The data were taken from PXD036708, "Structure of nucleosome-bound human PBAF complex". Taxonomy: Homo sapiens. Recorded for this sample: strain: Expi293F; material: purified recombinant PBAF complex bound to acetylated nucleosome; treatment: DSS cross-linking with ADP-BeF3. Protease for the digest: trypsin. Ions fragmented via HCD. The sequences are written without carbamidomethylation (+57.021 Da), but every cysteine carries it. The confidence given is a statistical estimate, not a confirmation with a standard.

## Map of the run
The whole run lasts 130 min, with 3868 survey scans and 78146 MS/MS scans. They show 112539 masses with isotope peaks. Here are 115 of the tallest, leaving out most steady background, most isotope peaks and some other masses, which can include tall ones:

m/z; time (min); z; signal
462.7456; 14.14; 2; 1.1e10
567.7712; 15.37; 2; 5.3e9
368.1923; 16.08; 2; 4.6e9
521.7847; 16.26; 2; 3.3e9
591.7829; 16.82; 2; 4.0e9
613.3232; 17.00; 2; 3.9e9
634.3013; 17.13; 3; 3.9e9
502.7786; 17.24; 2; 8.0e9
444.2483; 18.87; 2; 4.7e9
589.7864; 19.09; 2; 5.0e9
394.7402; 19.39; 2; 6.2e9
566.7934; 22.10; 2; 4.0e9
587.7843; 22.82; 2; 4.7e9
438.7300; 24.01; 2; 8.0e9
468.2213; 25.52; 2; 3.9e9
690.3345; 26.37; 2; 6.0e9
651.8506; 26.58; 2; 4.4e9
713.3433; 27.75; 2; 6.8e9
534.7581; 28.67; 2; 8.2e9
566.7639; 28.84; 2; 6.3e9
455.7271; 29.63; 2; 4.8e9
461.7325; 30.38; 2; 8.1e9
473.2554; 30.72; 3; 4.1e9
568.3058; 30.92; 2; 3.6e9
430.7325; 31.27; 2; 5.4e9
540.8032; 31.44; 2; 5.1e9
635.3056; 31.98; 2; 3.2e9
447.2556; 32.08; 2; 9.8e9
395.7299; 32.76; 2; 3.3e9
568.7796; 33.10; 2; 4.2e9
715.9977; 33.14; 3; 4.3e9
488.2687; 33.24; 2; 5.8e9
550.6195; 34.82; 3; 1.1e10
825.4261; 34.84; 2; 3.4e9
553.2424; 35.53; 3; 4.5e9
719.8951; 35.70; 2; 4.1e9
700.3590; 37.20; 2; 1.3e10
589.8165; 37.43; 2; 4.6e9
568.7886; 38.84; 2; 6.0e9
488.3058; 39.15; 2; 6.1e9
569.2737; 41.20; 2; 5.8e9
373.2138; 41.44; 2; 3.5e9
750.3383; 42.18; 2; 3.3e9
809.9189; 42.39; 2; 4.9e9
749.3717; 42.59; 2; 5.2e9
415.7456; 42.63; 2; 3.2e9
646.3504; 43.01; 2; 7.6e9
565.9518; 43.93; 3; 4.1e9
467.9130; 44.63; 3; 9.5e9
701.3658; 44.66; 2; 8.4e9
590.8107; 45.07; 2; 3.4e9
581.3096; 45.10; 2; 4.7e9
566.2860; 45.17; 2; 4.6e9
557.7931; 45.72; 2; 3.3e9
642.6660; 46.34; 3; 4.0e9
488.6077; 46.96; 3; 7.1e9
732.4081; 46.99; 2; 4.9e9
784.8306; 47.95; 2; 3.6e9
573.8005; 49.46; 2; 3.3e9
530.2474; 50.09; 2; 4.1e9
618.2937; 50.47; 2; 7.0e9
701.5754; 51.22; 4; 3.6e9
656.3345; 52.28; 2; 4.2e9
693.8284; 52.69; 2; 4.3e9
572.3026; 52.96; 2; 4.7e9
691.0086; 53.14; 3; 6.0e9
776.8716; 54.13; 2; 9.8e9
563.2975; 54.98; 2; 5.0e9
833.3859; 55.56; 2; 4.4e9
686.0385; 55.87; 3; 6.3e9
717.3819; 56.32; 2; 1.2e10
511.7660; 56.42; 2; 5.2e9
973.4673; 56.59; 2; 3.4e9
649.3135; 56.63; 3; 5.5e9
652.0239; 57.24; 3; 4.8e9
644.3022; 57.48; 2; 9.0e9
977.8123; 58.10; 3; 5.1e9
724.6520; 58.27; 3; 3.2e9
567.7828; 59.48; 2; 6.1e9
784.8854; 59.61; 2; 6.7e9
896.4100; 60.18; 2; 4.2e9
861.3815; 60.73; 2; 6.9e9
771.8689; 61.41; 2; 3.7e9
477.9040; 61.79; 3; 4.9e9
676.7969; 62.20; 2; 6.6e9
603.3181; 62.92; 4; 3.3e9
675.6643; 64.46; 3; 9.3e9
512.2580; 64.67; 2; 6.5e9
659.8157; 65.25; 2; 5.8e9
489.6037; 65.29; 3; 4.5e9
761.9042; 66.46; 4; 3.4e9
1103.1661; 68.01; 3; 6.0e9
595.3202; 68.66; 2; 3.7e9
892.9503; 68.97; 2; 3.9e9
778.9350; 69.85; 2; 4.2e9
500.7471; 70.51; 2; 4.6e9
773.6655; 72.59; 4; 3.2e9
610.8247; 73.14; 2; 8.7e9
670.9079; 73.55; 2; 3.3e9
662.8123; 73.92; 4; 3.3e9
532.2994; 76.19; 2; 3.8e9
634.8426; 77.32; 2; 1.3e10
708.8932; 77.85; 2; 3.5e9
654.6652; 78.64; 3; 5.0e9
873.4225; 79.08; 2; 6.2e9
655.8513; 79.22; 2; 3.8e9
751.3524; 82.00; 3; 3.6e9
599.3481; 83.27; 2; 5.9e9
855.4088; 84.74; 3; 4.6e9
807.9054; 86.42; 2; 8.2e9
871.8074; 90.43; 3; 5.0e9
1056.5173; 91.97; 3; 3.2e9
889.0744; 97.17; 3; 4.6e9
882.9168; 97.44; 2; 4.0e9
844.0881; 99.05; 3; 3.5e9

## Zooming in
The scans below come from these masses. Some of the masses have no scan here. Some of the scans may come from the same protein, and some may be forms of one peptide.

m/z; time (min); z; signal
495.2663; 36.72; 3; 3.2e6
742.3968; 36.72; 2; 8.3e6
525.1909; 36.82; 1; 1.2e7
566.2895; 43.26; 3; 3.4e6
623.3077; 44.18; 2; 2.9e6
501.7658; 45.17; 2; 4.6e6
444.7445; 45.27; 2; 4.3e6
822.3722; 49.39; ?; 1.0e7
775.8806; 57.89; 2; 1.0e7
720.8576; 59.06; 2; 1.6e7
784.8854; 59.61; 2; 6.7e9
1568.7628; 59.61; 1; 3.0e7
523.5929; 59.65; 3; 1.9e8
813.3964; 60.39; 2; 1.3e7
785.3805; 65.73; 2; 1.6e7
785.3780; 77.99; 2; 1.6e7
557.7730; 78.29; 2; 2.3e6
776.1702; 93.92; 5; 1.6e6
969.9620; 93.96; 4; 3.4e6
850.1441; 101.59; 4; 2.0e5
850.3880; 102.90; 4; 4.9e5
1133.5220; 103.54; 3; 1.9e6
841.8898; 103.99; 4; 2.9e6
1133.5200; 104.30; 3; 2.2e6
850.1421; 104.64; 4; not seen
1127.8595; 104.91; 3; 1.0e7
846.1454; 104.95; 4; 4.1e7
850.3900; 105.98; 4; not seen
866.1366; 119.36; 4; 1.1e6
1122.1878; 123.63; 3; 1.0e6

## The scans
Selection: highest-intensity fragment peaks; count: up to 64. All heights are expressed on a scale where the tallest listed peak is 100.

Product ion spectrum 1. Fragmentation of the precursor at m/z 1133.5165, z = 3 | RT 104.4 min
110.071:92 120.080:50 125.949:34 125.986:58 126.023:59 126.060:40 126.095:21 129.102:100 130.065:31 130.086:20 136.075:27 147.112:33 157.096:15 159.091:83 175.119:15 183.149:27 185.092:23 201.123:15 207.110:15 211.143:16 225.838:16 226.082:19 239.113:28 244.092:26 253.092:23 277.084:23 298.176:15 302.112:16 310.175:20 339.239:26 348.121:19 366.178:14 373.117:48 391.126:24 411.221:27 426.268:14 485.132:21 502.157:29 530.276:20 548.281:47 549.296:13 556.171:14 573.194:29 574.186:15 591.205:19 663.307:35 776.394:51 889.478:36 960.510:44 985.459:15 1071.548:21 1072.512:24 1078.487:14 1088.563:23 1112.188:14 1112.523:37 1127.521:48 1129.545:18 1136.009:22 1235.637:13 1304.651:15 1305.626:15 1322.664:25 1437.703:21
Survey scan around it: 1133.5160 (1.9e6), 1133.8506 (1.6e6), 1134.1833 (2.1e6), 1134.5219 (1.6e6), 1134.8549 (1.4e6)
Ion assignments:
m/z 147.11: y1
m/z 310.18: y2
m/z 411.22: y3
m/z 548.28: y4
m/z 663.31: y5
m/z 776.39: y6
m/z 889.48: y7
m/z 960.51: y8
m/z 1088.56: y9
m/z 1235.64: y10
m/z 1322.66: y11
m/z 1437.70: y12
m/z 244.09: b2
m/z 391.13: b3
m/z 591.21: b5
m/z 1129.55: b10
m/z 129.10: y1-H2O
m/z 130.09: y1-NH3
m/z 530.28: y4-H2O
m/z 1071.55: y9-NH3
m/z 1304.65: y11-H2O
m/z 1305.63: y11-NH3
m/z 226.08: b2-H2O
m/z 373.12: b3-H2O
m/z 502.16: b4-H2O
m/z 573.19: b5-H2O
m/z 574.19: b5-NH3
m/z 1112.52: b10-NH3
m/z 1112.19: precursor-CH4SO 3+
m/z 1127.52: precursor-H2O 3+
m/z 157.10: int(SP-CO)
m/z 183.15: int(PL-CO)
m/z 185.09: int(SP)
m/z 201.12: int(IS)
m/z 211.14: int(PL)
m/z 239.11: int(HT)
m/z 253.09: int(DH)
m/z 277.08: int(M[Oxidation]E)
m/z 298.18: int(ISP)
m/z 302.11: int(DW)
m/z 339.24: int(PLK)
m/z 348.12: int(M[Oxidation]EA)
m/z 366.18: int(LDH)
m/z 426.27: int(SPLK)
m/z 110.07: Imm-H
m/z 120.08: Imm-F
m/z 136.08: Imm-Y
m/z 159.09: Imm-W
Rank 1: ENM[Oxidation]EAISPLKN[Deamidated]GMVEDWDSFQAILDHTYK
P(correct): 90%
Next best: nothing close

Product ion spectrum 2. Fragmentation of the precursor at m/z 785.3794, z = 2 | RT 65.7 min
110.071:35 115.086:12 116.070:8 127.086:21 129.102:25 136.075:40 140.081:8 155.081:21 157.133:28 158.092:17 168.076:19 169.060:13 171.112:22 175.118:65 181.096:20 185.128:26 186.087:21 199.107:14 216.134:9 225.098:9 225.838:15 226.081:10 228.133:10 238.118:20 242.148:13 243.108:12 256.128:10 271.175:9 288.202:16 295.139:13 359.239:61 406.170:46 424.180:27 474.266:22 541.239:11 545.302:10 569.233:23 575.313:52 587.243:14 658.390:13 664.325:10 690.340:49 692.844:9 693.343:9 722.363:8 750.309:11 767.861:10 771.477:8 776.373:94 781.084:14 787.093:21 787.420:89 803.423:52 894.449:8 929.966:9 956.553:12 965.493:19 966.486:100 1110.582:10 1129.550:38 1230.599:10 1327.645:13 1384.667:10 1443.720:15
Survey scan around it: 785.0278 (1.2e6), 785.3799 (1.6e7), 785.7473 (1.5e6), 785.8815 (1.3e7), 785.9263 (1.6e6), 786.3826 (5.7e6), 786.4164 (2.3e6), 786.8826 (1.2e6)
Ion assignments:
m/z 175.12: y1
m/z 288.20: y2
m/z 359.24: y3
m/z 474.27: y4
m/z 575.31: y5
m/z 690.34: y6
m/z 803.42: y7
m/z 966.49: y8
m/z 1129.55: y9
m/z 1230.60: y10
m/z 1327.65: y11
m/z 664.33: y11 2+
m/z 1384.67: y12
m/z 692.84: y12 2+
m/z 186.09: b2
m/z 243.11: b3
m/z 271.18: y2-NH3
m/z 168.08: b2-H2O
m/z 169.06: b2-NH3
m/z 225.10: b3-H2O
m/z 226.08: b3-NH3
m/z 424.18: b5-NH3
m/z 587.24: b6-NH3
m/z 750.31: b7-NH3
m/z 158.09: a2
m/z 776.37: precursor-H2O 2+
m/z 127.09: int(GP-CO)
m/z 155.08: int(GP)
m/z 157.13: int(AL-CO)
m/z 171.11: int(PT-CO)
m/z 181.10: int(PT-H2O)
m/z 185.13: int(AL)
m/z 199.11: int(PT)
m/z 238.12: int(GPT-H2O)
m/z 256.13: int(GPT)
m/z 136.08: Imm-Y
m/z 693.34: y12 2+ M+1
Rank 1: QGGPTYYIDTN[Deamidated]ALR
P(correct): 99%
Next best: nothing close

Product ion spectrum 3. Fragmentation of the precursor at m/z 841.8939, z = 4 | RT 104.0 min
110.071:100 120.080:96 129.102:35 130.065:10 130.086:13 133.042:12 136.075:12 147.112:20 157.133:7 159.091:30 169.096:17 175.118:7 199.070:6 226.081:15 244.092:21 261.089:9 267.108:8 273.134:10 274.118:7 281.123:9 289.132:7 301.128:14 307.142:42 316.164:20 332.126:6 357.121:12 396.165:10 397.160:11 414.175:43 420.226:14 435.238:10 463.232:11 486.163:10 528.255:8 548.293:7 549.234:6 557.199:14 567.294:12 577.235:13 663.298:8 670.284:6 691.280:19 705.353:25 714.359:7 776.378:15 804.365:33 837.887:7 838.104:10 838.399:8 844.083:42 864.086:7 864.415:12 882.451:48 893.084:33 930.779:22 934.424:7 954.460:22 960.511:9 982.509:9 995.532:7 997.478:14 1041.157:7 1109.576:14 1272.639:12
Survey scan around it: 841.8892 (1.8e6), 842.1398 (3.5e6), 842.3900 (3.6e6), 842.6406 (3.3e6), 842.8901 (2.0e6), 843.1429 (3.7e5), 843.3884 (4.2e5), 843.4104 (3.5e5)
Ion assignments:
m/z 147.11: y1
m/z 663.30: y5
m/z 960.51: y8
m/z 934.42: y15 2+
m/z 864.09: y22 3+
m/z 893.08: y23 3+
m/z 930.78: y24 3+
m/z 954.46: y25 3+
m/z 997.48: y26 3+
m/z 1041.16: y27 3+
m/z 244.09: b2
m/z 129.10: y1-H2O
m/z 130.09: y1-NH3
m/z 226.08: b2-H2O
m/z 357.12: b3-H2O
m/z 486.16: b4-H2O
m/z 557.20: b5-H2O
m/z 670.28: b6-H2O
m/z 261.09: int(ME)
m/z 332.13: int(MEA)
m/z 414.18: int(KN[Ammonia-loss]GM)
m/z 110.07: Imm-H
m/z 120.08: Imm-F
m/z 136.08: Imm-Y
m/z 159.09: Imm-W
m/z 864.42: y22 3+ M+1
Rank 1: ENMEAISPLKN[Ammonia-loss]GMVEDWDSFQAILDHTYK
P(correct): 35%
Next best: nothing close

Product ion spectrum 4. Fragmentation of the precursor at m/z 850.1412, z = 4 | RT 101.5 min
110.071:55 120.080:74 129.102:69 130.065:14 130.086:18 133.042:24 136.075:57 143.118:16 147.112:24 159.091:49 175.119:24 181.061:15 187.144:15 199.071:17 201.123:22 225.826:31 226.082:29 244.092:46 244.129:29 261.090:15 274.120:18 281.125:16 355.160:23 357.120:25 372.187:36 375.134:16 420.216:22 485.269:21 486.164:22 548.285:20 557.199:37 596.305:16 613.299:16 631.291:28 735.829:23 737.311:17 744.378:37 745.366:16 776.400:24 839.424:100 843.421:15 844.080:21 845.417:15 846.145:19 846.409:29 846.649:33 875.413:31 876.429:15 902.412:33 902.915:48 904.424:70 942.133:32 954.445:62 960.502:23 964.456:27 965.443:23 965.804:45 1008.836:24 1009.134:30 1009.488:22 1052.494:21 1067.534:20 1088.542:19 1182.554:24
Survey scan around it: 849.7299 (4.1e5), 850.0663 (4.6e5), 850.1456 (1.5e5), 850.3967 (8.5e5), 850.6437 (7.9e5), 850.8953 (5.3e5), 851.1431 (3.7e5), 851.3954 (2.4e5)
Against scan 1, this peptide measures about 0.99 Da lighter. Recurring here: scan 1's b2, y1, y4, y6 and y8.
Ion assignments:
m/z 147.11: y1
m/z 548.29: y4
m/z 776.40: y6
m/z 960.50: y8
m/z 244.09: b2
m/z 375.13: b3
m/z 129.10: y1-H2O
m/z 130.09: y1-NH3
m/z 226.08: b2-H2O
m/z 357.12: b3-H2O
m/z 486.16: b4-H2O
m/z 557.20: b5-H2O
m/z 110.07: Imm-H
m/z 120.08: Imm-F
m/z 136.08: Imm-Y
m/z 159.09: Imm-W
Rank 1: ENMEAISPLKNGM[Oxidation]VEDWDSFQAILDHTYK
P(correct): 60%
Next best: nothing close

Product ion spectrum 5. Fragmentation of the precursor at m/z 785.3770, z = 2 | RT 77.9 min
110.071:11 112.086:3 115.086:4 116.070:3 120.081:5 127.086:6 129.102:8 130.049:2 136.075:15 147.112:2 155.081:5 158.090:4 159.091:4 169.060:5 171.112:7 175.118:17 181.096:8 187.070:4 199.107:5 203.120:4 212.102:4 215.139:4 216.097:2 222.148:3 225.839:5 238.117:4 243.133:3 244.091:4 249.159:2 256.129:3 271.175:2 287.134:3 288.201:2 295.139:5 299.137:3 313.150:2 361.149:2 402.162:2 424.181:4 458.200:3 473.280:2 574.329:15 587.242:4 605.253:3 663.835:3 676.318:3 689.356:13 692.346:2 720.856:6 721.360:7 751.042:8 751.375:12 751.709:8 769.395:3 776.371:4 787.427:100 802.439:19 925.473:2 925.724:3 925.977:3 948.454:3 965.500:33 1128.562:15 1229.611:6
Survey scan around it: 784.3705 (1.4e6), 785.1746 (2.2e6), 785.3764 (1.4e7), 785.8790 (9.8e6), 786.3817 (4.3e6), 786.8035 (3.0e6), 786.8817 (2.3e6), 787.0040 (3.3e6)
Ion assignments:
m/z 175.12: y1
m/z 288.20: y2
m/z 473.28: y4
m/z 574.33: y5
m/z 689.36: y6
m/z 802.44: y7
m/z 965.50: y8
m/z 1128.56: y9
m/z 1229.61: y10
m/z 663.84: y11 2+
m/z 692.35: y12 2+
m/z 720.86: y13 2+
m/z 187.07: b2
m/z 244.09: b3
m/z 605.25: b6
m/z 158.09: y1-NH3
m/z 271.18: y2-NH3
m/z 169.06: b2-H2O
m/z 424.18: b5-H2O
m/z 587.24: b6-H2O
m/z 216.10: a3
m/z 776.37: precursor-H2O 2+
m/z 127.09: int(GP-CO)
m/z 155.08: int(GP)
m/z 171.11: int(PT-CO)
m/z 181.10: int(PT-H2O)
m/z 199.11: int(PT)
m/z 212.10: int(GGP)
m/z 238.12: int(GPT-H2O)
m/z 256.13: int(GPT)
m/z 287.13: int(TNA)
m/z 313.15: int(GGPT)
m/z 402.16: int(DTNA)
m/z 112.09: Imm-R-NH3
m/z 136.08: Imm-Y
m/z 721.36: y13 2+ M+1
Rank 1: Q[Deamidated]GGPTYYIDTNALR
P(correct): 99%
Next best: nothing close

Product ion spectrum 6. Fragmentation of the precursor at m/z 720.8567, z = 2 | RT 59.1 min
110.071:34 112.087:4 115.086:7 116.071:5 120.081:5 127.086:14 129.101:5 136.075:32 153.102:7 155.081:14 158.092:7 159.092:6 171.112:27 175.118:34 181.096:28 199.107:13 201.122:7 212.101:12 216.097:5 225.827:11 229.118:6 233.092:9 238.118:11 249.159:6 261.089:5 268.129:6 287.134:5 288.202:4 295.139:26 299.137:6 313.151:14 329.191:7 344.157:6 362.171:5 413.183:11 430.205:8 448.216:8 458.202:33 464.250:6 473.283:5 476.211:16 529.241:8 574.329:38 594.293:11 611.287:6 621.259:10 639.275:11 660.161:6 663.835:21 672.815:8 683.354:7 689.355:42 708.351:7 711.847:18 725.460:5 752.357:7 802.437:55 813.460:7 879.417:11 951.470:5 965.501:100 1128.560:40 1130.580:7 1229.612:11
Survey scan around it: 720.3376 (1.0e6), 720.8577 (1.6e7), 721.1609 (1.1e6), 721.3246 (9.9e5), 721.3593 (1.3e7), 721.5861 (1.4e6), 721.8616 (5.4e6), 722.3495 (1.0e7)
Relative to scan 5, the neutral mass is about 129.04 Da lighter. Shared peaks include that scan's y4, y5, y6, y7, y8, y9, y10 and y11 2+. Moved by the same mass: that scan's b6 to 476.21 (b5 here).
Ion assignments:
m/z 175.12: y1
m/z 288.20: y2
m/z 473.28: y4
m/z 574.33: y5
m/z 689.36: y6
m/z 802.44: y7
m/z 965.50: y8
m/z 1128.56: y9
m/z 1229.61: y10
m/z 663.84: y11 2+
m/z 212.10: b3
m/z 313.15: b4
m/z 476.21: b5
m/z 639.28: b6
m/z 752.36: b7
m/z 158.09: y1-NH3
m/z 295.14: b4-H2O
m/z 458.20: b5-H2O
m/z 621.26: b6-H2O
m/z 448.22: a5
m/z 711.85: precursor-H2O 2+
m/z 127.09: int(GP-CO)
m/z 155.08: int(GP)
m/z 171.11: int(PT-CO)
m/z 181.10: int(PT-H2O)
m/z 199.11: int(PT)
m/z 201.12: int(ID-CO)
m/z 216.10: int(TN)
m/z 229.12: int(ID)
m/z 287.13: int(TNA)
m/z 344.16: int(PTY-H2O)
m/z 362.17: int(PTY)
m/z 112.09: Imm-R-NH3
m/z 136.08: Imm-Y
Rank 1: GGPTYYIDTNALR
P(correct): 99%
Next best: nothing close

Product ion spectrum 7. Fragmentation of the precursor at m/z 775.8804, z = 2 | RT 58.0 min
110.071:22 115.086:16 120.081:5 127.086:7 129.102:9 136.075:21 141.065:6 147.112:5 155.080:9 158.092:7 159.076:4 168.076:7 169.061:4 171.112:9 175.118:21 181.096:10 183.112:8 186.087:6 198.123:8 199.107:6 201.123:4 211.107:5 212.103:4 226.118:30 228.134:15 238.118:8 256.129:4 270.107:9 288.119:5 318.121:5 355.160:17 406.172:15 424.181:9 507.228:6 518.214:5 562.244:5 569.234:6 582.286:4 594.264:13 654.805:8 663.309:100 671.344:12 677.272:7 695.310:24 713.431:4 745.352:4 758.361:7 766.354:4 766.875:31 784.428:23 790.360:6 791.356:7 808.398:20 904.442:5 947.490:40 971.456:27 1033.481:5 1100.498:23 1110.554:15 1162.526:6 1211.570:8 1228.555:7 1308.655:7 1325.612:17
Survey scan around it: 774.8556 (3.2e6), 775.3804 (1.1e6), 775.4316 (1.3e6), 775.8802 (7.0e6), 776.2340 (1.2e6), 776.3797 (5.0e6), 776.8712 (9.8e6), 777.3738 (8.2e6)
Ion assignments:
m/z 175.12: y1
m/z 671.34: y6
m/z 784.43: y7
m/z 947.49: y8
m/z 1110.55: y9
m/z 1308.66: y11
m/z 186.09: b2
m/z 168.08: b2-H2O
m/z 169.06: b2-NH3
m/z 424.18: b5-NH3
m/z 158.09: a2
m/z 766.88: precursor-H2O 2+
m/z 212.10: int(GGP)
m/z 238.12: int(GPT-H2O)
m/z 256.13: int(GPT)
m/z 136.08: Imm-Y
Rank 1: QGGPTYYID[Dehydrated]TNALR
P(correct): 45%
Next best: QGGPTYYIDT[Dehydrated]NALR 40%
The site of the modification is ambiguous.

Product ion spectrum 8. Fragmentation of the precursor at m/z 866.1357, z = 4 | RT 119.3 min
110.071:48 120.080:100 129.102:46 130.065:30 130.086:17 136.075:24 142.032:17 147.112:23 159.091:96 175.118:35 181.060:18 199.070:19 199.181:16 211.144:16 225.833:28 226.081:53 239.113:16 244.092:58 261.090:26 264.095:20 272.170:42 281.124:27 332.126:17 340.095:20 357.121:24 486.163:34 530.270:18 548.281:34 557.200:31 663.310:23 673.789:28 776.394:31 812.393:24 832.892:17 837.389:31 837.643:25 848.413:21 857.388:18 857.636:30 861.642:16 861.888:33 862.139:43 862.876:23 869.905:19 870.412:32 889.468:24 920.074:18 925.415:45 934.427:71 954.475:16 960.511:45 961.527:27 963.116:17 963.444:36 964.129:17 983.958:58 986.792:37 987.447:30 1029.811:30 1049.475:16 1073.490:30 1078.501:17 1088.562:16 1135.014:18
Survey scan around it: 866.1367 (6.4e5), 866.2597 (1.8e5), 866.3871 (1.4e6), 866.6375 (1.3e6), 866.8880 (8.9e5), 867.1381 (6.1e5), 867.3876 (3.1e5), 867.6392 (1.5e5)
Relative to scan 1, the neutral mass is about 62.99 Da heavier. Shared peaks include scan 1's b2, y1, y4, y5, y6, y7, y8 and y9.
Ion assignments:
m/z 147.11: y1
m/z 548.28: y4
m/z 663.31: y5
m/z 776.39: y6
m/z 889.47: y7
m/z 960.51: y8
m/z 1088.56: y9
m/z 812.39: y13 2+
m/z 869.91: y14 2+
m/z 934.43: y15 2+
m/z 983.96: y16 2+
m/z 1049.48: y17 2+
m/z 1135.01: y19 2+
m/z 837.39: y21 3+
m/z 925.42: y23 3+
m/z 963.12: y24 3+
m/z 986.79: y25 3+
m/z 1029.81: y26 3+
m/z 1073.49: y27 3+
m/z 244.09: b2
m/z 129.10: y1-H2O
m/z 130.09: y1-NH3
m/z 530.27: y4-H2O
m/z 226.08: b2-H2O
m/z 357.12: b3-H2O
m/z 486.16: b4-H2O
m/z 557.20: b5-H2O
m/z 673.79: b12-H2O 2+
m/z 861.64: precursor-H2O 4+
m/z 861.89: precursor-NH3 4+
m/z 211.14: int(PL)
m/z 239.11: int(HT)
m/z 261.09: int(ME)
m/z 332.13: int(MEA)
m/z 110.07: Imm-H
m/z 120.08: Imm-F
m/z 136.08: Imm-Y
m/z 159.09: Imm-W
m/z 862.14: precursor-NH3 4+ M+1
m/z 870.41: y14 2+ M+1
m/z 963.44: y24 3+ M+1
Rank 1: ENMEAIS[Phospho]PLKNGMVEDWDSFQAILDHTYK
P(correct): 90%
Next best: nothing close

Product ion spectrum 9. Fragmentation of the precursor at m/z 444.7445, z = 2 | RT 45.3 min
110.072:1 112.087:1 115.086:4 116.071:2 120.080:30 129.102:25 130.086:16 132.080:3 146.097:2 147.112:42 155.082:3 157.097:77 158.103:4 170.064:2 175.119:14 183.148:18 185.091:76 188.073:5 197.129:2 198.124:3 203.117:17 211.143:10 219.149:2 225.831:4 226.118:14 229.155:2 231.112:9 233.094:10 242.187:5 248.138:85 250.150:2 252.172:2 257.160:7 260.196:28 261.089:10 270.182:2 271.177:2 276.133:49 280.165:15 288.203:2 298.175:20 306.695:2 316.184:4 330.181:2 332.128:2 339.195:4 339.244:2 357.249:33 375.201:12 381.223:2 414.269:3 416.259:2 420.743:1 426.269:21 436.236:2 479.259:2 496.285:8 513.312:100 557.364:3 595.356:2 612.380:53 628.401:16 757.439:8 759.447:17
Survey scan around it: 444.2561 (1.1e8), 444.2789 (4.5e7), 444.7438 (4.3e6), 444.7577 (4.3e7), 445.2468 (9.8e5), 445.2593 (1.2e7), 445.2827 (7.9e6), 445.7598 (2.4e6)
Ion assignments:
m/z 147.11: y1
m/z 260.20: y2
m/z 357.25: y3
m/z 557.36: y5
m/z 628.40: y6
m/z 757.44: y7
m/z 261.09: b2
m/z 332.13: b3
m/z 129.10: y1-H2O
m/z 130.09: y1-NH3
m/z 242.19: y2-H2O
m/z 426.27: y4-H2O
m/z 270.18: y5-H2O 2+
m/z 233.09: a2
m/z 436.24: precursor-NH3 2+
m/z 280.17: int(ISP-H2O)
m/z 298.18: int(ISP)
Rank 1: MEAISPLK
P(correct): 99%
Next best: nothing close

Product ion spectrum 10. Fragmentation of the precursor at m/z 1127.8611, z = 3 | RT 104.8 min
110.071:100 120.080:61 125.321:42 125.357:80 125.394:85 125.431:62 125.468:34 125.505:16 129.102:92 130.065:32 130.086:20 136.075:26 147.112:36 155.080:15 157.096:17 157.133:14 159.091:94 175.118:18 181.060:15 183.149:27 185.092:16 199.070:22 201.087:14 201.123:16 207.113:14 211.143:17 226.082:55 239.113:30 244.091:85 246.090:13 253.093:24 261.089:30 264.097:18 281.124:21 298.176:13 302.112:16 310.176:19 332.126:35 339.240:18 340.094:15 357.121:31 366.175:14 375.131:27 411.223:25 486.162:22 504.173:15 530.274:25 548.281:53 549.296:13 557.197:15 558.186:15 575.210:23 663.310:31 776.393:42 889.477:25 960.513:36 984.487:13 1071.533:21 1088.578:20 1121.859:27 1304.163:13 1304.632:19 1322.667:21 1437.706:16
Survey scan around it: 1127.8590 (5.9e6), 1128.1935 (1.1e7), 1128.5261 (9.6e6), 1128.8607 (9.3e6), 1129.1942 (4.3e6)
Compared with scan 8, this peptide measures about 79.95 Da lighter. The peaks in common include scan 8's b2, y1, y4, y5, y6, y7, y8 and y9.
Ion assignments:
m/z 147.11: y1
m/z 310.18: y2
m/z 411.22: y3
m/z 548.28: y4
m/z 663.31: y5
m/z 776.39: y6
m/z 889.48: y7
m/z 960.51: y8
m/z 1088.58: y9
m/z 1322.67: y11
m/z 1437.71: y12
m/z 244.09: b2
m/z 375.13: b3
m/z 504.17: b4
m/z 575.21: b5
m/z 129.10: y1-H2O
m/z 130.09: y1-NH3
m/z 530.27: y4-H2O
m/z 1071.53: y9-NH3
m/z 226.08: b2-H2O
m/z 357.12: b3-H2O
m/z 486.16: b4-H2O
m/z 557.20: b5-H2O
m/z 558.19: b5-NH3
m/z 1121.86: precursor-H2O 3+
m/z 157.10: int(SP-CO)
m/z 183.15: int(PL-CO)
m/z 185.09: int(SP)
m/z 201.09: int(EA)
m/z 201.12: int(IS)
m/z 211.14: int(PL)
m/z 239.11: int(HT)
m/z 246.09: int(NM)
m/z 253.09: int(DH)
m/z 261.09: int(ME)
m/z 298.18: int(ISP)
m/z 302.11: int(DW)
m/z 332.13: int(MEA)
m/z 339.24: int(PLK)
m/z 366.18: int(LDH)
m/z 110.07: Imm-H
m/z 120.08: Imm-F
m/z 136.08: Imm-Y
m/z 159.09: Imm-W
Rank 1: ENMEAISPLKNGMVEDWDSFQAILDHTYK
P(correct): 99%
Next best: nothing close

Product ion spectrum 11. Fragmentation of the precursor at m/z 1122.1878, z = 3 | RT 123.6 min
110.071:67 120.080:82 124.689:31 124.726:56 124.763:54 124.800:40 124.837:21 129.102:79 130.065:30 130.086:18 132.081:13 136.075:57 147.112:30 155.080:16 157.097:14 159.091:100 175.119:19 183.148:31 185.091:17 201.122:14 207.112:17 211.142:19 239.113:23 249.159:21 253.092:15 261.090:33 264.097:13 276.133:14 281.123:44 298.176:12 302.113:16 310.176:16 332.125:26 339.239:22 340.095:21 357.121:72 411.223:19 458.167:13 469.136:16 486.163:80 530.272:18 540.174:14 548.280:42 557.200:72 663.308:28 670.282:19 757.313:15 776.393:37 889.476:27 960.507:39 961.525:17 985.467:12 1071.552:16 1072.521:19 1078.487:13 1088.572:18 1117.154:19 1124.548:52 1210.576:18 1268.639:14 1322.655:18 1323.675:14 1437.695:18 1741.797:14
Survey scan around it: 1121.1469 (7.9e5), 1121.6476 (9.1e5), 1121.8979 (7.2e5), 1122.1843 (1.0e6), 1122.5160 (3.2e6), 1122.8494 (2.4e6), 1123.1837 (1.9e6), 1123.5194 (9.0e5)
Relative to scan 10, this peptide measures about 17.02 Da lighter. Recurring here: that scan's y3, y4, y5, y6, y7, y8, y9 and y12.
Ion assignments:
m/z 147.11: y1
m/z 310.18: y2
m/z 411.22: y3
m/z 548.28: y4
m/z 663.31: y5
m/z 776.39: y6
m/z 889.48: y7
m/z 960.51: y8
m/z 1088.57: y9
m/z 1437.70: y12
m/z 985.47: b9
m/z 1210.58: b11
m/z 129.10: y1-H2O
m/z 130.09: y1-NH3
m/z 530.27: y4-H2O
m/z 1071.55: y9-NH3
m/z 357.12: b3-H2O
m/z 486.16: b4-H2O
m/z 557.20: b5-H2O
m/z 670.28: b6-H2O
m/z 757.31: b7-H2O
m/z 157.10: int(SP-CO)
m/z 183.15: int(PL-CO)
m/z 185.09: int(SP)
m/z 201.12: int(IS)
m/z 211.14: int(PL)
m/z 239.11: int(HT)
m/z 253.09: int(DH)
m/z 261.09: int(ME)
m/z 276.13: int(FQ)
m/z 298.18: int(ISP)
m/z 302.11: int(DW)
m/z 332.13: int(MEA)
m/z 339.24: int(PLK)
m/z 110.07: Imm-H
m/z 120.08: Imm-F
m/z 136.08: Imm-Y
m/z 159.09: Imm-W
Rank 1: ENMEAISPLKN[Ammonia-loss]GMVEDWDSFQAILDHTYK
P(correct): 65%
Next best: nothing close

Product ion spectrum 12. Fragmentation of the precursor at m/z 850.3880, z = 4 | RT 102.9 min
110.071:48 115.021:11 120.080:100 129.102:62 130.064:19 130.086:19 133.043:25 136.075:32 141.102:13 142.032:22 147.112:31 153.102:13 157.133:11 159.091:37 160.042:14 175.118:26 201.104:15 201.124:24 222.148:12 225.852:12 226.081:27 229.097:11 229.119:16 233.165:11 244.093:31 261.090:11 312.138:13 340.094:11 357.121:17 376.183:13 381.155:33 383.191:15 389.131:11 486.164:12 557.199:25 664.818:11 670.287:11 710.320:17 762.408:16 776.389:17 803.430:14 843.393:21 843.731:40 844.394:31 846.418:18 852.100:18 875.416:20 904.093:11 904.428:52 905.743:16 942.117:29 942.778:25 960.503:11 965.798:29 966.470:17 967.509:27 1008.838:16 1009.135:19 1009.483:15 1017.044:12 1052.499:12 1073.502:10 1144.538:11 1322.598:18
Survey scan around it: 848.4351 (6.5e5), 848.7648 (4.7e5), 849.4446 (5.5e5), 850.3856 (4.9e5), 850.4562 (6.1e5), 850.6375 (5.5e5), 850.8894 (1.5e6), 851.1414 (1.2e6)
Same neutral mass as scan 1, at another charge. A modification may sit on another residue here, which would move the fragments between the two sites. Shared peaks include scan 1's b2, y1, y6 and y8.
Ion assignments:
m/z 147.11: y1
m/z 776.39: y6
m/z 960.50: y8
m/z 875.42: y22 3+
m/z 904.43: y23 3+
m/z 942.12: y24 3+
m/z 965.80: y25 3+
m/z 1052.50: y27 3+
m/z 244.09: b2
m/z 129.10: y1-H2O
m/z 130.09: y1-NH3
m/z 226.08: b2-H2O
m/z 357.12: b3-H2O
m/z 486.16: b4-H2O
m/z 557.20: b5-H2O
m/z 670.29: b6-H2O
m/z 201.12: int(IS)
m/z 229.12: int(VE)
m/z 261.09: int(ME)
m/z 110.07: Imm-H
m/z 120.08: Imm-F
m/z 136.08: Imm-Y
m/z 159.09: Imm-W
Rank 1: ENMEAISPLKN[Deamidated]GM[Oxidation]VEDWDSFQAILDHTYK
P(correct): 85%
Next best: nothing close

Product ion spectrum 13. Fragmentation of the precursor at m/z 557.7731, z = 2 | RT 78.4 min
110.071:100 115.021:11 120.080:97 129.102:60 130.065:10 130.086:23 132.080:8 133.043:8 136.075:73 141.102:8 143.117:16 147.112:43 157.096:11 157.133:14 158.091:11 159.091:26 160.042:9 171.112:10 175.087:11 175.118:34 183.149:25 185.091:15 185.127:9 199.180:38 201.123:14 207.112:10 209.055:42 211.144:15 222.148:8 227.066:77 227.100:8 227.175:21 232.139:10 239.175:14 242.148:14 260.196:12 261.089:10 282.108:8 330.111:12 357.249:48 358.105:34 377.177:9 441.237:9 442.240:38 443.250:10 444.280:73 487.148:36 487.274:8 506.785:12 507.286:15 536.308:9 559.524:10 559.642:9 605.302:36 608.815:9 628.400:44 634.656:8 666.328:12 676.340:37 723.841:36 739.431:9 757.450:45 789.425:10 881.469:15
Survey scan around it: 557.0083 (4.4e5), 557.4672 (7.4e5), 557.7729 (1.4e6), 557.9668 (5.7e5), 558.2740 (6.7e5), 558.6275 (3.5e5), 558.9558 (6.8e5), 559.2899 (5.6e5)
Against scan 9, this peptide measures about 226.06 Da heavier. Shared peaks include that scan's y1, y2, y3, y6 and y7. Shifted by that mass: that scan's b2 to 487.15 (b4 here).
Ion assignments:
m/z 147.11: y1
m/z 260.20: y2
m/z 357.25: y3
m/z 444.28: y4
m/z 628.40: y6
m/z 757.45: y7
m/z 227.07: b2
m/z 358.11: b3
m/z 487.15: b4
m/z 129.10: y1-H2O
m/z 130.09: y1-NH3
m/z 739.43: y7-H2O
m/z 209.06: b2-H2O
m/z 330.11: a3
Rank 1: EN[Ammonia-loss]MEAISPLK
P(correct): 75%
Next best: nothing close

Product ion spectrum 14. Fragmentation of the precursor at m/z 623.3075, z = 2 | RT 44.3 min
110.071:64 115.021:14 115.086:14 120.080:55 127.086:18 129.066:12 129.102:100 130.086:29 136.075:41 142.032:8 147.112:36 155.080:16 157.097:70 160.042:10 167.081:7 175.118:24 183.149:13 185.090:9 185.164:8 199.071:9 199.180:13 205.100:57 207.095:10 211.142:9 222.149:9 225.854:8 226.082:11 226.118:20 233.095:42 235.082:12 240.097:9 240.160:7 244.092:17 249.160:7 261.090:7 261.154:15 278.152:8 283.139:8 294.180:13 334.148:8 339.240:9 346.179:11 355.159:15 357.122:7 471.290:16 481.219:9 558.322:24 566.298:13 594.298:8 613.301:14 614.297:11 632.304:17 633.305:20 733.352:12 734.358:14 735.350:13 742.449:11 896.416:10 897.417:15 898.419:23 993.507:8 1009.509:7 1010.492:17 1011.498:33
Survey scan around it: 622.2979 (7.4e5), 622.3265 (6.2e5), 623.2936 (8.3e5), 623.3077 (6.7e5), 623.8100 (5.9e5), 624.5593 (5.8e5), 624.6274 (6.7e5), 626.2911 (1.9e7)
Ion assignments:
m/z 261.15: y2
m/z 471.29: y4
m/z 558.32: y5
m/z 742.45: y7
m/z 244.09: b2
m/z 226.08: b2-H2O
m/z 357.12: b3-H2O
m/z 614.30: precursor-H2O 2+
Rank 1: ENMEAISPLKN
P(correct): 80%
Next best: nothing close

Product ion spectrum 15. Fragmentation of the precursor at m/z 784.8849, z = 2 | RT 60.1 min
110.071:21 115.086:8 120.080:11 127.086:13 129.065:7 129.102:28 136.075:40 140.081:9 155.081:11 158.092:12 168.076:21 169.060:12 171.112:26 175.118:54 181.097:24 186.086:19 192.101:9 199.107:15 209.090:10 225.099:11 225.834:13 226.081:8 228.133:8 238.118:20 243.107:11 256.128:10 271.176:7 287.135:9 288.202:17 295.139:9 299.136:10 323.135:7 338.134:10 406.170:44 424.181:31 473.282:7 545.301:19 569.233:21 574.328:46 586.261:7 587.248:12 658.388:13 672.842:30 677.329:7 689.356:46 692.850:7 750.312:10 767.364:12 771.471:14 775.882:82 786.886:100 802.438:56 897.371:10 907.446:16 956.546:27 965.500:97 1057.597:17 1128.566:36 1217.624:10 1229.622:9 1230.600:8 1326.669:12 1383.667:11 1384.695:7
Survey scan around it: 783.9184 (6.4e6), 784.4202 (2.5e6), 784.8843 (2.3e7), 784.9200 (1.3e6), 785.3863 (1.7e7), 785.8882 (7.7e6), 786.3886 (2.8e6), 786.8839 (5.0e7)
Against scan 5, this peptide measures about 0.98 Da lighter. Shared peaks include scan 5's y2, y4, y5, y6, y7, y8, y9 and y10. Shifted by that mass: that scan's b2 to 186.09, b3 to 243.11.
Ion assignments:
m/z 175.12: y1
m/z 288.20: y2
m/z 473.28: y4
m/z 574.33: y5
m/z 689.36: y6
m/z 802.44: y7
m/z 965.50: y8
m/z 1128.57: y9
m/z 1229.62: y10
m/z 1326.67: y11
m/z 186.09: b2
m/z 243.11: b3
m/z 271.18: y2-NH3
m/z 168.08: b2-H2O
m/z 169.06: b2-NH3
m/z 225.10: b3-H2O
m/z 226.08: b3-NH3
m/z 323.14: b4-NH3
m/z 424.18: b5-NH3
m/z 586.26: b6-H2O
m/z 587.25: b6-NH3
m/z 750.31: b7-NH3
m/z 158.09: a2
m/z 775.88: precursor-H2O 2+
m/z 127.09: int(GP-CO)
m/z 155.08: int(GP)
m/z 171.11: int(PT-CO)
m/z 181.10: int(PT-H2O)
m/z 199.11: int(PT)
m/z 238.12: int(GPT-H2O)
m/z 256.13: int(GPT)
m/z 287.14: int(TNA)
m/z 136.08: Imm-Y
Rank 1: QGGPTYYIDTNALR
P(correct): 99%
Next best: nothing close

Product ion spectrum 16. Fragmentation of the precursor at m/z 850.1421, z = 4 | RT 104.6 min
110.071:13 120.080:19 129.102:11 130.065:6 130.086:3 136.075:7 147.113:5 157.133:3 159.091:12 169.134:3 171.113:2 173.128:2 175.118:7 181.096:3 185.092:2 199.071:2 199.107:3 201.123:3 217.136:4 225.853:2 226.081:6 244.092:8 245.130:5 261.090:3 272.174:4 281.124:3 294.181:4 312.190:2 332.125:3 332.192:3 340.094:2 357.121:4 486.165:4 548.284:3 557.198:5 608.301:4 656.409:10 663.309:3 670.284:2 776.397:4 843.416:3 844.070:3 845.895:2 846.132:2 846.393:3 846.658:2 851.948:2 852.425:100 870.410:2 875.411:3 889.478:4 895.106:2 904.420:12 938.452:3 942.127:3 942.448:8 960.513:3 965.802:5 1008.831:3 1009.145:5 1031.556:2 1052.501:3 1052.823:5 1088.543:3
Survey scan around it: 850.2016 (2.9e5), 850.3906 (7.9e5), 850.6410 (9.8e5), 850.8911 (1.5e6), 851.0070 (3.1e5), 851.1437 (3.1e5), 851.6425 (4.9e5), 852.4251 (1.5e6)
Compared with scan 12, the neutral mass is about 0.98 Da lighter. Recurring here: that scan's b2, y1, y6 and y8.
Ion assignments:
m/z 147.11: y1
m/z 548.28: y4
m/z 663.31: y5
m/z 776.40: y6
m/z 889.48: y7
m/z 960.51: y8
m/z 244.09: b2
m/z 129.10: y1-H2O
m/z 130.09: y1-NH3
m/z 226.08: b2-H2O
m/z 357.12: b3-H2O
m/z 486.17: b4-H2O
m/z 557.20: b5-H2O
m/z 670.28: b6-H2O
m/z 845.90: precursor-NH3 4+
m/z 332.13: int(MEA)
m/z 110.07: Imm-H
m/z 120.08: Imm-F
m/z 136.08: Imm-Y
m/z 159.09: Imm-W
Rank 1: ENMEAISPLKNGM[Oxidation]VEDWDSFQAILDHTYK
P(correct): 90%
Next best: nothing close

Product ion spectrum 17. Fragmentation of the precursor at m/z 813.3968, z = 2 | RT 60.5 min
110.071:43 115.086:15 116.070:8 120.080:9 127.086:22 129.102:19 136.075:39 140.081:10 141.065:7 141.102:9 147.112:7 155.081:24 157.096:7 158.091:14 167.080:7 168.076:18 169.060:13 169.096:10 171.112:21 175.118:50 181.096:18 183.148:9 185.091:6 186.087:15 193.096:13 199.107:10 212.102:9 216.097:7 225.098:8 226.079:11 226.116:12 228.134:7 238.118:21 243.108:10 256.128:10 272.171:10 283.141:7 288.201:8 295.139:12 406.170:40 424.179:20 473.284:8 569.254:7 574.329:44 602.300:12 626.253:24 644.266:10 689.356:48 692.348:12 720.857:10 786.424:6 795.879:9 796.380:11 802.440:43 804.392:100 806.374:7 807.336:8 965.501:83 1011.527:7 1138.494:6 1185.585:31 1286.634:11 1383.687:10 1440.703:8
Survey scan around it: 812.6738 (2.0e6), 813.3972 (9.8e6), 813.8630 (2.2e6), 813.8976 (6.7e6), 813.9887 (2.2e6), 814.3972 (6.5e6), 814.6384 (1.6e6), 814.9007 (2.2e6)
Ion assignments: no ion series assigned
Rank 1: no confident match

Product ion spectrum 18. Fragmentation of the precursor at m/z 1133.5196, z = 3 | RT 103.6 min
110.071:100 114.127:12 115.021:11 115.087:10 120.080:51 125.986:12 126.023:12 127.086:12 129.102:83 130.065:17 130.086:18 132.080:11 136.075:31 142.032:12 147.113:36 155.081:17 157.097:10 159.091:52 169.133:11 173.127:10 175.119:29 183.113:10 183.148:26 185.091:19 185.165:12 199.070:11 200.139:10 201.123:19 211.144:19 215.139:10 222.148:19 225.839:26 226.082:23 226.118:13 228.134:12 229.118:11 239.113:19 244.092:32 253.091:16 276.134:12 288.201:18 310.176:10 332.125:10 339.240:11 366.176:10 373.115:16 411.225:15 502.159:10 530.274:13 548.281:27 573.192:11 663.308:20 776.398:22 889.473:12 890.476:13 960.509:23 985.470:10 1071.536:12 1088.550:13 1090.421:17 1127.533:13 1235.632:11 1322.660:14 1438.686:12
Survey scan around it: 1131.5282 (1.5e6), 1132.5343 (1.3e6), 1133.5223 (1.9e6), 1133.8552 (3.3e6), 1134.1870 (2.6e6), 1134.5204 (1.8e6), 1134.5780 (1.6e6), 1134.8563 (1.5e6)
Ion assignments:
m/z 147.11: y1
m/z 310.18: y2
m/z 411.23: y3
m/z 548.28: y4
m/z 663.31: y5
m/z 776.40: y6
m/z 889.47: y7
m/z 960.51: y8
m/z 1235.63: y10
m/z 1322.66: y11
m/z 244.09: b2
m/z 129.10: y1-H2O
m/z 130.09: y1-NH3
m/z 530.27: y4-H2O
m/z 1071.54: y9-NH3
m/z 226.08: b2-H2O
m/z 373.12: b3-H2O
m/z 502.16: b4-H2O
m/z 573.19: b5-H2O
m/z 1127.53: precursor-NH3 3+
m/z 157.10: int(SP-CO)
m/z 173.13: int(IS-CO)
m/z 183.11: int(IS-H2O)
m/z 183.15: int(PL-CO)
m/z 185.09: int(SP)
m/z 201.12: int(IS)
m/z 211.14: int(PL)
m/z 229.12: int(VE)
m/z 239.11: int(HT)
m/z 253.09: int(DH)
m/z 276.13: int(FQ)
m/z 339.24: int(PLK)
m/z 366.18: int(LDH)
m/z 110.07: Imm-H
m/z 120.08: Imm-F
m/z 136.08: Imm-Y
m/z 159.09: Imm-W
m/z 890.48: y7 M+1
Rank 1: ENM[Oxidation]EAISPLKNGMVEDWDSFQAILDHTYK via the M+1 peak
P(correct): 90%
Next best: nothing close

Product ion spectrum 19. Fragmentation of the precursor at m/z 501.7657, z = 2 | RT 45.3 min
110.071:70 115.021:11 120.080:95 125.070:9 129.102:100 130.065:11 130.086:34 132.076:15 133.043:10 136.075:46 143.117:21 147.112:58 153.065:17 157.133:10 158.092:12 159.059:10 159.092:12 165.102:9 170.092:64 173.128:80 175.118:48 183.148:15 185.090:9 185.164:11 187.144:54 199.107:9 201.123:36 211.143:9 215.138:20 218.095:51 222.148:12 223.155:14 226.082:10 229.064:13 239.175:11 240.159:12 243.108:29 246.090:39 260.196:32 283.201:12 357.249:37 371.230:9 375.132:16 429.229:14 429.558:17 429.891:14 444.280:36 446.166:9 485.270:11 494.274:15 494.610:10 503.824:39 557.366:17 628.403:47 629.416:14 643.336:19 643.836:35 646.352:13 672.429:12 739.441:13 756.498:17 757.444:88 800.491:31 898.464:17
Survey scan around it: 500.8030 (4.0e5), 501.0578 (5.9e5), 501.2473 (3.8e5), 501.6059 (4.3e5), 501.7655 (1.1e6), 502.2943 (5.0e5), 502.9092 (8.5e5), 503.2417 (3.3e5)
Against scan 9, the neutral mass is about 114.04 Da heavier. The peaks in common include scan 9's y1, y2, y3, y5, y6 and y7. Shifted by that mass: scan 9's b2 to 375.13 (b3 here), b3 to 446.17 (b4 here).
Ion assignments:
m/z 147.11: y1
m/z 260.20: y2
m/z 357.25: y3
m/z 444.28: y4
m/z 557.37: y5
m/z 628.40: y6
m/z 757.44: y7
m/z 246.09: b2
m/z 375.13: b3
m/z 446.17: b4
m/z 129.10: y1-H2O
m/z 130.09: y1-NH3
m/z 229.06: b2-NH3
m/z 218.10: a2
Rank 1: NMEAISPLK
P(correct): 99%
Next best: nothing close

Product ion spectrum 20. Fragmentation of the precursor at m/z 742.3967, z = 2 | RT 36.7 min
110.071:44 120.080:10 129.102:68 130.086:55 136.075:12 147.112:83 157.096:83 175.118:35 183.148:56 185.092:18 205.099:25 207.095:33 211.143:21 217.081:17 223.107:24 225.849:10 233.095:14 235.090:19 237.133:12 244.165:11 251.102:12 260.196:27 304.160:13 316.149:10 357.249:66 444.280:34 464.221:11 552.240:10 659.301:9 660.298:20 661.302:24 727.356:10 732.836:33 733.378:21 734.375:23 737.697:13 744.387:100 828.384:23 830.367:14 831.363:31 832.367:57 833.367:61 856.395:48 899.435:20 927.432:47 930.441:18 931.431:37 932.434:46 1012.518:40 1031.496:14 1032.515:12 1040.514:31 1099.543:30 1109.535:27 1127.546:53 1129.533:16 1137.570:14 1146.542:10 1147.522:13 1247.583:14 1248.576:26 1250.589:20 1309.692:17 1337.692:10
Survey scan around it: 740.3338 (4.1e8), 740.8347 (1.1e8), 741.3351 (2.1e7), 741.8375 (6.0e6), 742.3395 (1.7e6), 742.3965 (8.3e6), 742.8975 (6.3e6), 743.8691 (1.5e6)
Against scan 19, this peptide measures about 481.26 Da heavier. The peaks in common include that scan's y1, y2, y3 and y4. Shifted by that mass: that scan's b2 to 727.36 (b6 here), b3 to 856.40 (b7 here), b4 to 927.43 (b8 here).
Ion assignments:
m/z 147.11: y1
m/z 260.20: y2
m/z 357.25: y3
m/z 444.28: y4
m/z 727.36: b6
m/z 856.40: b7
m/z 927.43: b8
m/z 464.22: b8 2+
m/z 1040.51: b9
m/z 1127.55: b10
m/z 1337.69: b12
m/z 129.10: y1-H2O
m/z 130.09: y1-NH3
m/z 1109.54: b10-H2O
m/z 899.44: a8
m/z 1012.52: a9
m/z 1309.69: a12
Rank 1: VPRENMEAISPLK
P(correct): 99%
Next best: nothing close

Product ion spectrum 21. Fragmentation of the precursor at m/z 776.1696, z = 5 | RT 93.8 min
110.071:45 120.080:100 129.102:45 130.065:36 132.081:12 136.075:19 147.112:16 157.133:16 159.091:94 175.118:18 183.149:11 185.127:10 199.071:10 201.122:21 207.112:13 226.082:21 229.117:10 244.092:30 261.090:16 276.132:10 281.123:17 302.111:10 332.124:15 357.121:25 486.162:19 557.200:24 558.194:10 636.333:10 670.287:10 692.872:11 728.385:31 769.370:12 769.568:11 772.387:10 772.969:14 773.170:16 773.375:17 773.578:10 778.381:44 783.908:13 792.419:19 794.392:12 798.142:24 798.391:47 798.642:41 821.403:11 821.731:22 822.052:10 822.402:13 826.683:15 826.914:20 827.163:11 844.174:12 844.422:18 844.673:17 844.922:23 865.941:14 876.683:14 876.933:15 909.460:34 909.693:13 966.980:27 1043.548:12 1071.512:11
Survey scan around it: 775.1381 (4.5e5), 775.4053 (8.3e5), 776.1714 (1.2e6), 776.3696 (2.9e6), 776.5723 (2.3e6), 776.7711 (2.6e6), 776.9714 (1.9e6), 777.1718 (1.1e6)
Compared with scan 10, this peptide measures about 495.25 Da heavier. The peaks in common include that scan's b2 and y1. Shifted by that mass: scan 10's y4 to 1043.55 (y8 here).
Ion assignments:
m/z 147.11: y1
m/z 1043.55: y8
m/z 636.33: y10 2+
m/z 692.87: y11 2+
m/z 728.39: y12 2+
m/z 792.42: y13 2+
m/z 865.94: y14 2+
m/z 909.46: y15 2+
m/z 966.98: y16 2+
m/z 821.40: y20 3+
m/z 244.09: b2
m/z 822.40: b15 2+
m/z 129.10: y1-H2O
m/z 783.91: y13-NH3 2+
m/z 226.08: b2-H2O
m/z 357.12: b3-H2O
m/z 486.16: b4-H2O
m/z 557.20: b5-H2O
m/z 558.19: b5-NH3
m/z 670.29: b6-H2O
m/z 157.13: int(AI-CO)
m/z 185.13: int(AI)
m/z 201.12: int(IS)
m/z 229.12: int(VE)
m/z 261.09: int(ME)
m/z 276.13: int(FQ)
m/z 302.11: int(DW)
m/z 332.12: int(MEA)
m/z 110.07: Imm-H
m/z 120.08: Imm-F
m/z 136.08: Imm-Y
m/z 159.09: Imm-W
m/z 821.73: y20 3+ M+1
Rank 1: ENMEAISPLKNGMVEDWDSFQAILDHTYKMHVK
P(correct): 90%
Next best: nothing close

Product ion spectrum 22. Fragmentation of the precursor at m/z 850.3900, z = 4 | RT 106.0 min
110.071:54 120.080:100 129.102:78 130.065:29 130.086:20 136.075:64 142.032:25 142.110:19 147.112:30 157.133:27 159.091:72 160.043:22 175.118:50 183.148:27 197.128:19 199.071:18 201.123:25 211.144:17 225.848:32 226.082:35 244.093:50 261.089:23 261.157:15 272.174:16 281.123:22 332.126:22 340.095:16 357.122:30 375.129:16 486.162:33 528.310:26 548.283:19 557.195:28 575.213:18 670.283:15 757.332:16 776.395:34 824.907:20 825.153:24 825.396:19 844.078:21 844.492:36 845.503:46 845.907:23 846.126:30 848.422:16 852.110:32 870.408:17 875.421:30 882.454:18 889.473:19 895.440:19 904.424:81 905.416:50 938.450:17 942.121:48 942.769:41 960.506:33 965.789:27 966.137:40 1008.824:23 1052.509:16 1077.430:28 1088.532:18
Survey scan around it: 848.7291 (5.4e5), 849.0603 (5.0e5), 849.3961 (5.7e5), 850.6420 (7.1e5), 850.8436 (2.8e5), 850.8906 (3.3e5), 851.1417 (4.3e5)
Same neutral mass as scan 1, in a different charge state, but 2 min later. A modification may sit on another residue here, which would move the fragments between the two sites. The peaks in common include that scan's b2, y1, y4, y6, y7 and y8.
Ion assignments:
m/z 147.11: y1
m/z 548.28: y4
m/z 776.40: y6
m/z 889.47: y7
m/z 960.51: y8
m/z 875.42: y22 3+
m/z 904.42: y23 3+
m/z 942.12: y24 3+
m/z 965.79: y25 3+
m/z 1008.82: y26 3+
m/z 1052.51: y27 3+
m/z 244.09: b2
m/z 375.13: b3
m/z 575.21: b5
m/z 129.10: y1-H2O
m/z 130.09: y1-NH3
m/z 226.08: b2-H2O
m/z 357.12: b3-H2O
m/z 486.16: b4-H2O
m/z 557.20: b5-H2O
m/z 670.28: b6-H2O
m/z 757.33: b7-H2O
m/z 845.91: precursor-H2O 4+
m/z 846.13: precursor-NH3 4+
m/z 183.15: int(PL-CO)
m/z 201.12: int(IS)
m/z 211.14: int(PL)
m/z 261.09: int(ME)
m/z 332.13: int(MEA)
m/z 110.07: Imm-H
m/z 120.08: Imm-F
m/z 136.08: Imm-Y
m/z 159.09: Imm-W
Rank 1: ENMEAISPLKN[Deamidated]GM[Oxidation]VEDWDSFQAILDHTYK
P(correct): 55%
Next best: nothing close

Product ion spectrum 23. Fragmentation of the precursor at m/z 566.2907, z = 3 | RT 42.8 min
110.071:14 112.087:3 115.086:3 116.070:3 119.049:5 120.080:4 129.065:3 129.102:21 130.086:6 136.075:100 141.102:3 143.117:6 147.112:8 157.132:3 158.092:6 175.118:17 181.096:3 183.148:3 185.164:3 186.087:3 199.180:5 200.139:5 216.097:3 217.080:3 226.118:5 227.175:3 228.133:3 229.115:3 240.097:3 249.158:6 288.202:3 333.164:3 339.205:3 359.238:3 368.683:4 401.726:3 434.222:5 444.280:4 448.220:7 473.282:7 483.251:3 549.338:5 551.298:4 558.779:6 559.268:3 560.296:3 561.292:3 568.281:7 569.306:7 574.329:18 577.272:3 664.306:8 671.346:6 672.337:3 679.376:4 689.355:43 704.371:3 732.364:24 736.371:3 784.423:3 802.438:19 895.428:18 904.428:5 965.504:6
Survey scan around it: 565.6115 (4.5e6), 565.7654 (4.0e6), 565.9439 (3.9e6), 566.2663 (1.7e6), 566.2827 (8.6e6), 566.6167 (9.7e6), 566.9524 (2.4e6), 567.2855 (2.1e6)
Relative to scan 15, the neutral mass is about 128.10 Da heavier. Shared peaks include that scan's y1, y2, y4, y5, y6, y7 and y8.
Ion assignments:
m/z 175.12: y1
m/z 288.20: y2
m/z 359.24: y3
m/z 473.28: y4
m/z 574.33: y5
m/z 689.36: y6
m/z 802.44: y7
m/z 401.73: y7 2+
m/z 965.50: y8
m/z 483.25: y8 2+
m/z 569.31: b6
m/z 732.36: b7
m/z 895.43: b8
m/z 448.22: b8 2+
m/z 158.09: y1-NH3
m/z 671.35: y6-H2O
m/z 784.42: y7-H2O
m/z 120.08: b2-H2O 2+
m/z 226.12: b5-NH3 2+
m/z 551.30: b6-H2O
m/z 704.37: a7
m/z 186.09: int(QG)
m/z 216.10: int(TN)
m/z 217.08: int(DT)
m/z 229.12: int(ID)
m/z 112.09: Imm-R-NH3
m/z 136.08: Imm-Y
Rank 1: KQGGPTYYIDTNALR
P(correct): 99%
Next best: nothing close

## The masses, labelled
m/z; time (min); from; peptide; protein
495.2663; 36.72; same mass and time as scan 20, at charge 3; VPRENMEAISPLK; ACTL6A
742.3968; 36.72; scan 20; VPRENMEAISPLK; ACTL6A
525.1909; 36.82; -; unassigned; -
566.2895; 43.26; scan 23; KQGGPTYYIDTNALR; ACTL6A
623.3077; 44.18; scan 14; ENMEAISPLKN (uncertain); ACTL6A, if the peptide is right
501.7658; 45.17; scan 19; NMEAISPLK; ACTL6A
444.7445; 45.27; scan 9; MEAISPLK; ACTL6A
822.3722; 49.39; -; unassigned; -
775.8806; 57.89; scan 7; QGGPTYYID[Dehydrated]TNALR (site uncertain); ACTL6A
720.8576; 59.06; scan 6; GGPTYYIDTNALR; ACTL6A
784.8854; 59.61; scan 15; QGGPTYYIDTNALR; ACTL6A
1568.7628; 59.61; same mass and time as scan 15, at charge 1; QGGPTYYIDTNALR; ACTL6A
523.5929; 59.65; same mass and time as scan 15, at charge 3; QGGPTYYIDTNALR; ACTL6A
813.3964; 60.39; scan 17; unassigned; -
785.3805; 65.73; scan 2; QGGPTYYIDTN[Deamidated]ALR; ACTL6A
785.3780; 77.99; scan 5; Q[Deamidated]GGPTYYIDTNALR; ACTL6A
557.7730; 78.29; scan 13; EN[Ammonia-loss]MEAISPLK (uncertain); ACTL6A, if the peptide is right
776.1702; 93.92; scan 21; ENMEAISPLKNGMVEDWDSFQAILDHTYKMHVK; ACTL6A
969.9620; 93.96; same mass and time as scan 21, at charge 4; ENMEAISPLKNGMVEDWDSFQAILDHTYKMHVK; ACTL6A
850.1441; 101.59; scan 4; ENMEAISPLKNGM[Oxidation]VEDWDSFQAILDHTYK (uncertain); ACTL6A, if the peptide is right
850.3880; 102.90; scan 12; ENMEAISPLKN[Deamidated]GM[Oxidation]VEDWDSFQAILDHTYK; ACTL6A
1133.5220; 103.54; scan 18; ENM[Oxidation]EAISPLKNGMVEDWDSFQAILDHTYK via the M+1 peak; ACTL6A
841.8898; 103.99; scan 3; ENMEAISPLKN[Ammonia-loss]GMVEDWDSFQAILDHTYK (only a guess); ACTL6A, if the peptide is right
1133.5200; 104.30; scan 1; ENM[Oxidation]EAISPLKN[Deamidated]GMVEDWDSFQAILDHTYK; ACTL6A
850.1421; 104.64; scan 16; ENMEAISPLKNGM[Oxidation]VEDWDSFQAILDHTYK; ACTL6A
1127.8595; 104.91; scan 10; ENMEAISPLKNGMVEDWDSFQAILDHTYK; ACTL6A
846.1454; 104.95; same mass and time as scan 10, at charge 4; ENMEAISPLKNGMVEDWDSFQAILDHTYK; ACTL6A
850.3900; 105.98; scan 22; ENMEAISPLKN[Deamidated]GM[Oxidation]VEDWDSFQAILDHTYK (uncertain); ACTL6A, if the peptide is right
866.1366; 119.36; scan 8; ENMEAIS[Phospho]PLKNGMVEDWDSFQAILDHTYK; ACTL6A
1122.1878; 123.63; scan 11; ENMEAISPLKN[Ammonia-loss]GMVEDWDSFQAILDHTYK (uncertain); ACTL6A, if the peptide is right

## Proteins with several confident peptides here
- Scans 1, 2, 5, 6, 7, 8, 9, 10, 12, 15, 16, 18, 19, 20, 21 and 23: 8 peptides of Actin-like protein 6A (ACTL6A, O96019). These scans cover residues 62-112 of its 429 residues. Scans 3, 4, 11, 13, 14 and 22 may belong here too.